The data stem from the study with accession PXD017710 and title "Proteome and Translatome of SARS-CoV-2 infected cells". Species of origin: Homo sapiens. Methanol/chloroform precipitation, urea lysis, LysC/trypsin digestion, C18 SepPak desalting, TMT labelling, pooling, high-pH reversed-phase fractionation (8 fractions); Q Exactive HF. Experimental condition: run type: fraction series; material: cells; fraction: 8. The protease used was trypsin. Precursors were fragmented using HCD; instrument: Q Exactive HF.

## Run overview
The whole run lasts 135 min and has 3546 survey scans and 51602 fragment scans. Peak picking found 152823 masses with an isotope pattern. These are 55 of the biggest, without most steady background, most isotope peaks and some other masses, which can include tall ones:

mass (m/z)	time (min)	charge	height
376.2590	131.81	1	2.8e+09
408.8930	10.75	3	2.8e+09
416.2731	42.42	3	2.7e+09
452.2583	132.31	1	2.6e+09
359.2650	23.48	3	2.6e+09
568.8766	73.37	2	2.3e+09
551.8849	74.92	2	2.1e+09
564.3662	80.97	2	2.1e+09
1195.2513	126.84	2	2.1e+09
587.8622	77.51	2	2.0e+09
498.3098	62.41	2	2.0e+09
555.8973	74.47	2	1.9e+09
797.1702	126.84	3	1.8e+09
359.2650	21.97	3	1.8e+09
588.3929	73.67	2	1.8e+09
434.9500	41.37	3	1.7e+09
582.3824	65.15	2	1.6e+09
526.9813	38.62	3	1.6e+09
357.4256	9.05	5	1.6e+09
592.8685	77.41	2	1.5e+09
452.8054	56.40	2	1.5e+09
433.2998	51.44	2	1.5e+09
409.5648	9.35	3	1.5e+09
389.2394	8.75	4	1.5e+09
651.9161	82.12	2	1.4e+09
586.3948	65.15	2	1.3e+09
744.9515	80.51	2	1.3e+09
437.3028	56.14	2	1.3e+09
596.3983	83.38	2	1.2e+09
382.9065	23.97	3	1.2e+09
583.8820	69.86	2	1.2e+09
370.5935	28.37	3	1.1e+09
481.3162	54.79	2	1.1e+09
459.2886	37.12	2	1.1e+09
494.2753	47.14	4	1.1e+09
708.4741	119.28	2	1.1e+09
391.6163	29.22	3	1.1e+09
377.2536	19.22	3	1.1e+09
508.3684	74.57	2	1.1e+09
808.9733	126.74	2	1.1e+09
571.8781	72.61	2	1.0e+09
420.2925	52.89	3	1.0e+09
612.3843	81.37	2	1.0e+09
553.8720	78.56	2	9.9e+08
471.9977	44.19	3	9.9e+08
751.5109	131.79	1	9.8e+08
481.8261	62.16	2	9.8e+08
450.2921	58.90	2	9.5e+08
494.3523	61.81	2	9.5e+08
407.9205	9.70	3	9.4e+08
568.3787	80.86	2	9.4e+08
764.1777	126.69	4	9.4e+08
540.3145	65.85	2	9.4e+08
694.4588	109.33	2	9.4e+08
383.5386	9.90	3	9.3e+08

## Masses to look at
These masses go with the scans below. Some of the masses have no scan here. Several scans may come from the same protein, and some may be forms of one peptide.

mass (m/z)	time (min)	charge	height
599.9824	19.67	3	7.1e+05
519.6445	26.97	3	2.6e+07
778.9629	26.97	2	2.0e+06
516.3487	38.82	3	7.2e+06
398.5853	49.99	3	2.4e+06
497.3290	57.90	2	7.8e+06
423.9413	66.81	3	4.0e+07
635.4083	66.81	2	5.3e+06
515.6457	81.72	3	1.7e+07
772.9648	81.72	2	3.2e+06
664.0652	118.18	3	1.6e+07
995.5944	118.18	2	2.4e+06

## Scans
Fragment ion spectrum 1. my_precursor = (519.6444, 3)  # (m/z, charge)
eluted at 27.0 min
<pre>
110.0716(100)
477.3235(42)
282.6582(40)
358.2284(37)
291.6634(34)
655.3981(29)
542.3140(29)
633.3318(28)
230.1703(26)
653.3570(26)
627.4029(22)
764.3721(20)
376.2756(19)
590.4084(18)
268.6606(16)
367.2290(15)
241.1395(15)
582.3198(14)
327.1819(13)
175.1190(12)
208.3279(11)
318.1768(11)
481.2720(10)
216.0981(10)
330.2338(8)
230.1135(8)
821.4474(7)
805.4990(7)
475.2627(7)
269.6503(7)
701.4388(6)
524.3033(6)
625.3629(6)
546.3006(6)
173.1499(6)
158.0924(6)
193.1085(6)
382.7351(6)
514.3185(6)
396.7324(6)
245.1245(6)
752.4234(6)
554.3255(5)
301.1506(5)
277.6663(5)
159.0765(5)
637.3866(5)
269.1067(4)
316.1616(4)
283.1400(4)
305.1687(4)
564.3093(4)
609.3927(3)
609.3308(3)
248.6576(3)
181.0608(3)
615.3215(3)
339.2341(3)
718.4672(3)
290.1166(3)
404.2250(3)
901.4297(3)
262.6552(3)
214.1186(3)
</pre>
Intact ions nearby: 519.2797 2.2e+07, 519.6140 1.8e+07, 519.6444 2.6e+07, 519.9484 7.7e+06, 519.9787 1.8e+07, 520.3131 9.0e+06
Suggested sequence: [TMT6plex]-HNTAVSQLTK[TMT6plex] (prob. 0.99)
From: Structural maintenance of chromosomes protein 4 (SMC4, Q9NTJ3)
Ions assigned: 110.07 -> immonium H, 477.32 -> y2+, 282.66 -> b3-H2O++, 291.66 -> b3++, 230.17 -> whole tag, 653.36 -> b4+, 376.28 -> y1+, 590.41 -> y3+, 367.23 -> b1+, 241.14 -> b2++, 582.32 -> b3+, 327.18 -> b4++, 318.18 -> b4-H2O++, 481.27 -> b2+, 216.10 -> int NT, 821.45 -> b6-H2O+, 805.50 -> y5+, 701.44 -> y4-NH3+, 625.36 -> a4+, 752.42 -> b5+, 554.33 -> a3+, 564.31 -> b3-H2O+, 339.23 -> a1+, 718.47 -> y4+

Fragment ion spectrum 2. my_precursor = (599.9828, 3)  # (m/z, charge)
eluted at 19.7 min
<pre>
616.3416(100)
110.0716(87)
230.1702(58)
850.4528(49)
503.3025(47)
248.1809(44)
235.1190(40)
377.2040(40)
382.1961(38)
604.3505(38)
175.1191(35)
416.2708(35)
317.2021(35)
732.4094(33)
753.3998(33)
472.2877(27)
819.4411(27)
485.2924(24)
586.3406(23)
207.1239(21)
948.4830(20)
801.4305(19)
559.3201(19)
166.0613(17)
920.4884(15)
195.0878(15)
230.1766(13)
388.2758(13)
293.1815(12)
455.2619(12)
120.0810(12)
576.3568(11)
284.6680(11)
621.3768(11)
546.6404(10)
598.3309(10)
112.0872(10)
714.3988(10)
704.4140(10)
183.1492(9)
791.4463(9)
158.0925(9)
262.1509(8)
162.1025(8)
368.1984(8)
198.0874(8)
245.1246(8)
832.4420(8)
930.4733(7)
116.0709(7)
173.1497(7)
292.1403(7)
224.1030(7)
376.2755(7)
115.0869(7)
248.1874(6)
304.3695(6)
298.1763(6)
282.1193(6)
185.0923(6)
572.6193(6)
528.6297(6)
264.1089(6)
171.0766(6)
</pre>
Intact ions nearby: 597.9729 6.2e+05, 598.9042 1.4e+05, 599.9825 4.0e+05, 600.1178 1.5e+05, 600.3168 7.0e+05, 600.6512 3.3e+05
Suggested sequence: [TMT6plex]-SVSTQSEPHGSPISR (prob. 0.99)
From: Valine--tRNA ligase, mitochondrial (VARS2, Q5ST30)
Ions assigned: 616.34 -> y6+, 110.07 -> immonium H, 230.17 -> whole tag, 850.45 -> y8+, 503.30 -> b3+, 235.12 -> int PH, 377.20 -> y7++, 604.35 -> b4+, 175.12 -> y1+, 416.27 -> b2+, 317.20 -> b1+, 732.41 -> b5+, 753.40 -> y7+, 472.29 -> y4+, 819.44 -> b6+, 485.29 -> b3-H2O+, 586.34 -> b4-H2O+, 207.12 -> int PH-CO, 948.48 -> b7+, 801.43 -> b6-H2O+, 559.32 -> y5+, 920.49 -> a7+, 195.09 -> int HG, 388.28 -> a2+, 455.26 -> y4-NH3+, 576.36 -> a4+, 598.33 -> y6-H2O+, 112.09 -> immonium R-NH3, 714.40 -> b5-H2O+, 704.41 -> a5+, 791.45 -> a6+, 158.09 -> y1-NH3+, 262.15 -> y2+, 368.20 -> y7-H2O++, 245.12 -> y2-NH3+, 832.44 -> y8-H2O+, 930.47 -> b7-H2O+, 292.14 -> int PHG, 298.18 -> int SPI, 282.12 -> int HGS, 185.09 -> int SP, 264.11 -> int HGS-H2O

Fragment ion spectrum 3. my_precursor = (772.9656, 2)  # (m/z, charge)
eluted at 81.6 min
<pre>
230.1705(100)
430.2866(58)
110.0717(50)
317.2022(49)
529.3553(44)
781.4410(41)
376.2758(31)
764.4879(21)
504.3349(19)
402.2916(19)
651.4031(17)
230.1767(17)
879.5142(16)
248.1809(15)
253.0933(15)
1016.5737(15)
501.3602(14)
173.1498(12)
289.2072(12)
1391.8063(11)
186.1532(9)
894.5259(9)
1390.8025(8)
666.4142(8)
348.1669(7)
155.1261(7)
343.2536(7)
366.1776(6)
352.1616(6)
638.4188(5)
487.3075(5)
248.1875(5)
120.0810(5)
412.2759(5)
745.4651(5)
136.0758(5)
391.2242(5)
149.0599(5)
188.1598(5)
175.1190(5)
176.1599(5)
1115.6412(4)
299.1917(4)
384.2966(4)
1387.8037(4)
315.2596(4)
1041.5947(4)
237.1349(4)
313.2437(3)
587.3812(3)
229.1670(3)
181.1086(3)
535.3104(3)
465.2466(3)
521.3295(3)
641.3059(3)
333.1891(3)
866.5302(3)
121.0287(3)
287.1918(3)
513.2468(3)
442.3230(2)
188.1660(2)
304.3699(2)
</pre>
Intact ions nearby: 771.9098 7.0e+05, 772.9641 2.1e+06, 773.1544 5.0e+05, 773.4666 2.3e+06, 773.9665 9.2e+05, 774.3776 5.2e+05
Suggested sequence: [TMT6plex]-SLVHDLFQK[TMT6plex] (prob. 0.99)
From: Structural maintenance of chromosomes protein 4 (SMC4, Q9NTJ3)
Ions assigned: 230.17 -> whole tag, 430.29 -> b2+, 110.07 -> immonium H, 317.20 -> b1+, 529.36 -> b3+, 781.44 -> b5+, 376.28 -> y1+, 764.49 -> y4+, 504.33 -> y2+, 402.29 -> a2+, 651.40 -> y3+, 879.51 -> y5+, 253.09 -> int HD, 1016.57 -> y6+, 501.36 -> a3+, 289.21 -> a1+, 894.53 -> b6+, 666.41 -> b4+, 366.18 -> int HDL, 352.16 -> int VHD, 638.42 -> a4+, 487.31 -> y2-NH3+, 120.08 -> immonium F, 412.28 -> b2-H2O+, 391.22 -> b5++, 1115.64 -> y7+, 1041.59 -> b7+, 237.13 -> int VH, 465.25 -> int LVHD, 866.53 -> a6+, 513.25 -> int HDLF

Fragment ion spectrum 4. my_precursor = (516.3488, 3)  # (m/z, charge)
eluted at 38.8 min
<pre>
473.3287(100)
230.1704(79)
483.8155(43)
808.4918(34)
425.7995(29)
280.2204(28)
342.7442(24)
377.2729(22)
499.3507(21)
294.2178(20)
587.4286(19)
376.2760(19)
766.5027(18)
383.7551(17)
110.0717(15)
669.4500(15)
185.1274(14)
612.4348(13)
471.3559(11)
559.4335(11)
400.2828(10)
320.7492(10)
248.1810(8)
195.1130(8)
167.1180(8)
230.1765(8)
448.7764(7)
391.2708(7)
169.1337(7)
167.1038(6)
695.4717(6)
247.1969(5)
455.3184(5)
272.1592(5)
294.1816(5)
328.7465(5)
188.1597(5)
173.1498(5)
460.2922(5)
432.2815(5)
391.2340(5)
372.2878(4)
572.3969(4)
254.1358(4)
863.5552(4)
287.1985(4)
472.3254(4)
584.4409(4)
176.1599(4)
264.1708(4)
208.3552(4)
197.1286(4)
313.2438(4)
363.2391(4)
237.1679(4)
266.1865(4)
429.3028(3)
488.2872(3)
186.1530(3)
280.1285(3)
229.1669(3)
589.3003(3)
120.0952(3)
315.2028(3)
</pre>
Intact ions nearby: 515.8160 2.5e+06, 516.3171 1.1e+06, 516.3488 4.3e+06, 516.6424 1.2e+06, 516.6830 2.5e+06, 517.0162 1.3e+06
Suggested sequence: [TMT6plex]-K[TMT6plex]PPPPVPK[TMT6plex] (prob. 0.99)
From: Disks large-associated protein 4 (DLGAP4, Q9Y2H0)
Ions assigned: 473.33 -> y2+, 230.17 -> whole tag, 342.74 -> b2++, 294.22 -> b1++, 587.43 -> b1+, 376.28 -> y1+, 766.50 -> y5+, 383.76 -> y5++, 669.45 -> y4+, 559.43 -> a1+, 391.27 -> b3++, 455.32 -> y2-H2O+, 294.18 -> int PPV, 432.28 -> y6++, 391.23 -> int PPPV, 572.40 -> y3+, 863.56 -> y6+, 237.17 -> y2++, 488.29 -> int PPPPV

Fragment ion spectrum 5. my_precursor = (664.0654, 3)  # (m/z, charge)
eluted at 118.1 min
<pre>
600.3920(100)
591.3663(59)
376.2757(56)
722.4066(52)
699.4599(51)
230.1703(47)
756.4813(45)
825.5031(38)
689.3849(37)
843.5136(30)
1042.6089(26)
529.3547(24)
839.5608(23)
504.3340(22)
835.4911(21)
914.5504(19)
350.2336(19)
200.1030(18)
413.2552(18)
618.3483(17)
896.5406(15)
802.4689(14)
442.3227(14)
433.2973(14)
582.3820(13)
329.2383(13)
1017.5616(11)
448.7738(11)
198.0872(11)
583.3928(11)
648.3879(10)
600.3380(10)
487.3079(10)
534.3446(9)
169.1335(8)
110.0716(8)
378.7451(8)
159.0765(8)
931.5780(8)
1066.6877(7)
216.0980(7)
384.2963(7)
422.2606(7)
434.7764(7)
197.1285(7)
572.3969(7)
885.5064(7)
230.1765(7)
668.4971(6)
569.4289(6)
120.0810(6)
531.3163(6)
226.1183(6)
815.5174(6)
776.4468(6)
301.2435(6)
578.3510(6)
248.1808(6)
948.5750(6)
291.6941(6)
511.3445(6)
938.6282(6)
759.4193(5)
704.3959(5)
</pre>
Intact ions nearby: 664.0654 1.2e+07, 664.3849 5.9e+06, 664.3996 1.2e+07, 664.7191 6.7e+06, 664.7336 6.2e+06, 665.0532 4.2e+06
Suggested sequence: [TMT6plex]-VLSAVGSAQLLMSQK[TMT6plex] (prob. 0.99)
From: Disks large-associated protein 4 (DLGAP4, Q9Y2H0)
Ions assigned: 600.39 -> b4+, 591.37 -> y3+, 376.28 -> y1+, 722.41 -> y4+, 699.46 -> b5+, 230.17 -> whole tag, 756.48 -> b6+, 825.50 -> b7-H2O+, 843.51 -> b7+, 1042.61 -> b9+, 529.35 -> b3+, 504.33 -> y2+, 835.49 -> y5+, 914.55 -> b8+, 200.10 -> int AQ, 896.54 -> b8-H2O+, 442.32 -> b2+, 582.38 -> b4-H2O+, 329.24 -> b1+, 198.09 -> int SQ-H2O, 487.31 -> y2-NH3+, 159.08 -> int SA, 216.10 -> int SQ, 572.40 -> a4+, 815.52 -> a7+, 301.24 -> a1+, 948.58 -> y6+, 511.34 -> b3-H2O+, 704.40 -> y4-H2O+
Likely interfering peptide: [TMT6plex]-GMLSAITNVVQNTGK[TMT6plex]/3 at m/z 664.38, with 433.30 -> y2+, 531.32 -> b3+, 534.34 -> y3+, 618.35 -> b4+, 648.39 -> y4+, 689.38 -> b5+, 776.45 -> y5+, 802.47 -> b6+, 1017.56 -> b8+

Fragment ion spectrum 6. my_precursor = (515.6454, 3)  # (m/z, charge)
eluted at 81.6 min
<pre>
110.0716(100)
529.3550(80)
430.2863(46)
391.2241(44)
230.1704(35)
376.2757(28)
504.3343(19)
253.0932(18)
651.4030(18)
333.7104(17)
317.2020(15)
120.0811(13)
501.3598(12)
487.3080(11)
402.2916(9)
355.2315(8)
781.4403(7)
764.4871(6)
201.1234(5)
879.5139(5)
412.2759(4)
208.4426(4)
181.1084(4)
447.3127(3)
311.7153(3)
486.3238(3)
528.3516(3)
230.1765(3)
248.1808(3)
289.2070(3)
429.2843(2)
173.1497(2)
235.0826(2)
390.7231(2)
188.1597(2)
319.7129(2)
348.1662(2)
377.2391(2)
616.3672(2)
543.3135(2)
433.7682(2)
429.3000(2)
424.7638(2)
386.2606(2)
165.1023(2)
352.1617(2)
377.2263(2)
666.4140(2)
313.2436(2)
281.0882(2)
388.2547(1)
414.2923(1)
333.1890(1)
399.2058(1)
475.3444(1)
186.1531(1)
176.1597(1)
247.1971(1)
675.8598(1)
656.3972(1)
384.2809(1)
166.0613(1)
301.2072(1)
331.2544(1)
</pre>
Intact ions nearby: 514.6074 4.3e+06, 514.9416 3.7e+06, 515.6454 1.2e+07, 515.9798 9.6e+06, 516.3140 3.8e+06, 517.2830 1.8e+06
Same neutral mass as scan 3, at another charge and at about the same time. The peaks in common include scan 3's b4+, b5+, b5++, y1+, y2+, y3+, y4+ and y5+.
Suggested sequence: [TMT6plex]-SLVHDLFQK[TMT6plex] (prob. 0.99)
From: Structural maintenance of chromosomes protein 4 (SMC4, Q9NTJ3)
Ions assigned: 110.07 -> immonium H, 529.36 -> b3+, 430.29 -> b2+, 391.22 -> b5++, 230.17 -> whole tag, 376.28 -> y1+, 504.33 -> y2+, 253.09 -> int HD, 651.40 -> y3+, 333.71 -> b4++, 317.20 -> b1+, 120.08 -> immonium F, 501.36 -> a3+, 487.31 -> y2-NH3+, 402.29 -> a2+, 781.44 -> b5+, 764.49 -> y4+, 879.51 -> y5+, 412.28 -> b2-H2O+, 486.32 -> y2-H2O+, 289.21 -> a1+, 352.16 -> int VHD, 666.41 -> b4+

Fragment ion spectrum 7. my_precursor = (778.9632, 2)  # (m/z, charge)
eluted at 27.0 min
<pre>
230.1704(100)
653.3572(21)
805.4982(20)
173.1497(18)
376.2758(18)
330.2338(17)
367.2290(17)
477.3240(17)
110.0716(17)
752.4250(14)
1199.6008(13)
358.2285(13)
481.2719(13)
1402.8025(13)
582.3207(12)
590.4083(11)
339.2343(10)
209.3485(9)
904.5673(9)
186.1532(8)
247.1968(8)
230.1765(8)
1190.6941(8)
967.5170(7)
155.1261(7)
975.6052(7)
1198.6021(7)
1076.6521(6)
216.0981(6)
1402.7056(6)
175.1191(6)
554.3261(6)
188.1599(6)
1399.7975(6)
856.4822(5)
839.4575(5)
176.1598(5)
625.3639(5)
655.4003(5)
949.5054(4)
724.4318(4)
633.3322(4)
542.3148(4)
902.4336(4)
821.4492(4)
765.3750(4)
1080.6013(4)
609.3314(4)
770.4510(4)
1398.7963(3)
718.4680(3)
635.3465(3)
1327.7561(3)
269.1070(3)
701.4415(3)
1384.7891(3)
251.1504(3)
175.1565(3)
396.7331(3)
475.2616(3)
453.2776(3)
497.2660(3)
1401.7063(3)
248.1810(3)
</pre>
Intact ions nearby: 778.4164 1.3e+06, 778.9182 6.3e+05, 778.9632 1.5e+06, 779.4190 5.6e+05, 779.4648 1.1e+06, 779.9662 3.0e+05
The same neutral mass as scan 1, at another charge and at about the same time. The peaks in common include scan 1's b3+, b4+, b5+, y1+, y2+, y3+, y4+ and y5+.
Suggested sequence: [TMT6plex]-HNTAVSQLTK[TMT6plex] (prob. 0.99)
From: Structural maintenance of chromosomes protein 4 (SMC4, Q9NTJ3)
Ions assigned: 230.17 -> whole tag, 653.36 -> b4+, 805.50 -> y5+, 376.28 -> y1+, 367.23 -> b1+, 477.32 -> y2+, 110.07 -> immonium H, 752.43 -> b5+, 481.27 -> b2+, 582.32 -> b3+, 590.41 -> y3+, 339.23 -> a1+, 904.57 -> y6+, 1190.69 -> y9+, 967.52 -> b7+, 975.61 -> y7+, 1076.65 -> y8+, 216.10 -> int NT, 554.33 -> a3+, 839.46 -> b6+, 625.36 -> a4+, 949.51 -> b7-H2O+, 724.43 -> a5+, 821.45 -> b6-H2O+, 1080.60 -> b8+, 770.45 -> precursor-NH3++, 718.47 -> y4+, 635.35 -> b4-H2O+, 701.44 -> y4-NH3+, 475.26 -> b7-H2O++, 453.28 -> a2+

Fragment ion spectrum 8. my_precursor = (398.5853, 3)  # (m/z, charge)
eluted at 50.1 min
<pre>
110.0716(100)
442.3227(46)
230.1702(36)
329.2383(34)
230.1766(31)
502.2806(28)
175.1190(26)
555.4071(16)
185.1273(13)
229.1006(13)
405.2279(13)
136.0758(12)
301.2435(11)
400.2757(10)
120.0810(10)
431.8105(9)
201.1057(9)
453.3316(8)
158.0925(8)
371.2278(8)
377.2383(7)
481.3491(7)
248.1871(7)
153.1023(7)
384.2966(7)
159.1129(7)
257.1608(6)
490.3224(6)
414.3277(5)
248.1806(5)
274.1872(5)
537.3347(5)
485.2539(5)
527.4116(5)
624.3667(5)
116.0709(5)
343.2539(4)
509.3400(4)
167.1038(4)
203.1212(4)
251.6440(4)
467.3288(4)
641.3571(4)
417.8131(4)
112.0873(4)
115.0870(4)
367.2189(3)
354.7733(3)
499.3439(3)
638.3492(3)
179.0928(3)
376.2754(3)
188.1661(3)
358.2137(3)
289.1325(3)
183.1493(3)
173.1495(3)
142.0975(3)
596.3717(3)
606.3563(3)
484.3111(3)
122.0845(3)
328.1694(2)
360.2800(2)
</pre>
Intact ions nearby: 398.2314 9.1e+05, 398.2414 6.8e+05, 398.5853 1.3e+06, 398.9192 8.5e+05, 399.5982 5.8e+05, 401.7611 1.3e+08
Suggested sequence: [TMT6plex]-VLLHPMVR (prob. 0.99)
From: Valine--tRNA ligase, mitochondrial (VARS2, Q5ST30)
Ions assigned: 110.07 -> immonium H, 442.32 -> b2+, 230.17 -> whole tag, 329.24 -> b1+, 502.28 -> y4+, 175.12 -> y1+, 555.41 -> b3+, 229.10 -> int PM, 405.23 -> y3+, 301.24 -> a1+, 201.11 -> int PM-CO, 158.09 -> y1-NH3+, 257.16 -> y2-NH3+, 414.33 -> a2+, 274.19 -> y2+, 485.25 -> y4-NH3+, 527.41 -> a3+, 251.64 -> y4++, 112.09 -> immonium R-NH3, 328.17 -> int PMV

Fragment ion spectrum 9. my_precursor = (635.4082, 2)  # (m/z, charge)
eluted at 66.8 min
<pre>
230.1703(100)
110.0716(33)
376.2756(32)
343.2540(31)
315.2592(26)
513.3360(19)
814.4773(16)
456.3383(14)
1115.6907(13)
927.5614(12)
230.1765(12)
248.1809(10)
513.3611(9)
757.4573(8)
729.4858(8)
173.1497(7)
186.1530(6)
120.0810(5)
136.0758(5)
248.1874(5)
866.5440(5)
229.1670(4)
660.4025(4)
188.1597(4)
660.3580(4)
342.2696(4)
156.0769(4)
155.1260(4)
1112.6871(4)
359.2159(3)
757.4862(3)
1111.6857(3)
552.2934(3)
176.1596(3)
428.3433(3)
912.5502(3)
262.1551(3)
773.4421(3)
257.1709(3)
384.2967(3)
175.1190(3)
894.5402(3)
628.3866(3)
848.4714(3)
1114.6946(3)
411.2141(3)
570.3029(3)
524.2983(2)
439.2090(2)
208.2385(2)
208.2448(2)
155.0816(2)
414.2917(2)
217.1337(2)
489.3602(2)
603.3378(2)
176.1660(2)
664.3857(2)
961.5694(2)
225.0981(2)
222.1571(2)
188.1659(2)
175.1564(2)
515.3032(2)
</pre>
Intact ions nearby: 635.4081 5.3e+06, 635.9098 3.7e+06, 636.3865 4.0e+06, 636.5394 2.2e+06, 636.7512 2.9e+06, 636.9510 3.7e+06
Suggested sequence: [TMT6plex]-ILGPFHK[TMT6plex] (prob. 0.99)
From: Structural maintenance of chromosomes protein 4 (SMC4, Q9NTJ3)
Ions assigned: 230.17 -> whole tag, 110.07 -> immonium H, 376.28 -> y1+, 343.25 -> b1+, 315.26 -> a1+, 513.34 -> y2+, 814.48 -> y5+, 456.34 -> b2+, 927.56 -> y6+, 513.36 -> b3+, 757.46 -> y4+, 729.49 -> a5+, 120.08 -> immonium F, 866.54 -> a6+, 660.40 -> y3+, 757.49 -> b5+, 428.34 -> a2+, 894.54 -> b6+, 439.21 -> int GPFH, 155.08 -> int GP

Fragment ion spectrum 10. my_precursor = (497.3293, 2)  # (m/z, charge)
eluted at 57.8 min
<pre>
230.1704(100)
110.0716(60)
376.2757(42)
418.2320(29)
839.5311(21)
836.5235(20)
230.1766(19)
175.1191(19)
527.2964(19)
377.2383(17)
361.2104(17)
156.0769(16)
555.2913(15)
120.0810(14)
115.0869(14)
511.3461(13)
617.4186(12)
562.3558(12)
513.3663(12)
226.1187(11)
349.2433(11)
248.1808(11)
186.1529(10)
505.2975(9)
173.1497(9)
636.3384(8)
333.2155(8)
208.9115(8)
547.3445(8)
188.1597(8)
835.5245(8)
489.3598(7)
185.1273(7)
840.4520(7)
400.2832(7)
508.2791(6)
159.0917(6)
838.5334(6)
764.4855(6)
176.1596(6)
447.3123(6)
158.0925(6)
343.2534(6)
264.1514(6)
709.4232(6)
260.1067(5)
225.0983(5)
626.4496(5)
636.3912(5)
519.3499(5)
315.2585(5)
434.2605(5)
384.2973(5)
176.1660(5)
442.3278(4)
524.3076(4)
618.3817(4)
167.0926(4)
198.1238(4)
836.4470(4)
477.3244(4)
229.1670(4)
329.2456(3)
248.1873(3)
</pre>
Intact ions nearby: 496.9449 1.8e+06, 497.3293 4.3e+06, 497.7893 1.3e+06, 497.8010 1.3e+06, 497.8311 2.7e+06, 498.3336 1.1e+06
Suggested sequence: unassigned

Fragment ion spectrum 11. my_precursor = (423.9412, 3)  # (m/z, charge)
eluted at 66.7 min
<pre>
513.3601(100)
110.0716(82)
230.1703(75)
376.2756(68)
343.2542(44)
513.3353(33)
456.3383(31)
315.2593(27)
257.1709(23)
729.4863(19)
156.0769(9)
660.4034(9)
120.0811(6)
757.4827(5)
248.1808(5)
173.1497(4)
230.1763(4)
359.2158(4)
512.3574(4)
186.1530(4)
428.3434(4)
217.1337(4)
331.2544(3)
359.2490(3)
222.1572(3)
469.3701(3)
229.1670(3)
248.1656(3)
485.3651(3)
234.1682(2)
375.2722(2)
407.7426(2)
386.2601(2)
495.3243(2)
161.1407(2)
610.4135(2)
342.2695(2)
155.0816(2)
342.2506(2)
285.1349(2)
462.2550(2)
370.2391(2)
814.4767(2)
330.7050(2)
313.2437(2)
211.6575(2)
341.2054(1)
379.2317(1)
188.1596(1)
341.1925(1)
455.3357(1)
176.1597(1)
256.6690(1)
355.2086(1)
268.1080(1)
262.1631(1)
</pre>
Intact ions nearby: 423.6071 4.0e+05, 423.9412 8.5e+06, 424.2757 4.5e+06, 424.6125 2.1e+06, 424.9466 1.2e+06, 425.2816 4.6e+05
The same neutral mass as scan 9, in a different charge state and at about the same time. Recurring here: scan 9's b1+, b2+, b3+, b5+, y1+, y2+, y3+ and y5+.
Suggested sequence: [TMT6plex]-ILGPFHK[TMT6plex] (prob. 0.99)
From: Structural maintenance of chromosomes protein 4 (SMC4, Q9NTJ3)
Ions assigned: 513.36 -> b3+, 110.07 -> immonium H, 230.17 -> whole tag, 376.28 -> y1+, 343.25 -> b1+, 513.34 -> y2+, 456.34 -> b2+, 315.26 -> a1+, 257.17 -> y2++, 729.49 -> a5+, 660.40 -> y3+, 120.08 -> immonium F, 757.48 -> b5+, 428.34 -> a2+, 359.25 -> y1-NH3+, 485.37 -> a3+, 407.74 -> y5++, 495.32 -> y2-H2O+, 610.41 -> b4+, 155.08 -> int GP, 285.13 -> int FH, 814.48 -> y5+, 330.71 -> y3++, 379.23 -> y4++

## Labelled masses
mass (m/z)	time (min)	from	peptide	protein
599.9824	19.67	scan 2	[TMT6plex]-SVSTQSEPHGSPISR	VARS2
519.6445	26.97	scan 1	[TMT6plex]-HNTAVSQLTK[TMT6plex]	SMC4
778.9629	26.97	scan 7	[TMT6plex]-HNTAVSQLTK[TMT6plex]	SMC4
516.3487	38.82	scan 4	[TMT6plex]-K[TMT6plex]PPPPVPK[TMT6plex]	DLGAP4
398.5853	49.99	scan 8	[TMT6plex]-VLLHPMVR	VARS2
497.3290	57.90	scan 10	unassigned	-
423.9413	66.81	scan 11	[TMT6plex]-ILGPFHK[TMT6plex]	SMC4
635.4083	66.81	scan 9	[TMT6plex]-ILGPFHK[TMT6plex]	SMC4
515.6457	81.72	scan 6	[TMT6plex]-SLVHDLFQK[TMT6plex]	SMC4
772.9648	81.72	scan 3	[TMT6plex]-SLVHDLFQK[TMT6plex]	SMC4
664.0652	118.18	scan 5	[TMT6plex]-VLSAVGSAQLLMSQK[TMT6plex]	DLGAP4
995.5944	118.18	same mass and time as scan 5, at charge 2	[TMT6plex]-VLSAVGSAQLLMSQK[TMT6plex]	DLGAP4

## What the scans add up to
- Scans 1, 3, 6, 7, 9 and 11: 3 peptides of Structural maintenance of chromosomes protein 4 (SMC4, Q9NTJ3). These scans cover residues 100-106, 513-522 and 574-582 of its 1288 residues.
- Scans 2 and 8: 2 peptides of Valine--tRNA ligase, mitochondrial (VARS2, Q5ST30). These scans cover residues 27-41 and 645-652 of its 1063 residues.
- Scans 4 and 5: 2 peptides of Disks large-associated protein 4 (DLGAP4, Q9Y2H0). These scans cover residues 842-856 and 924-931 of its 992 residues.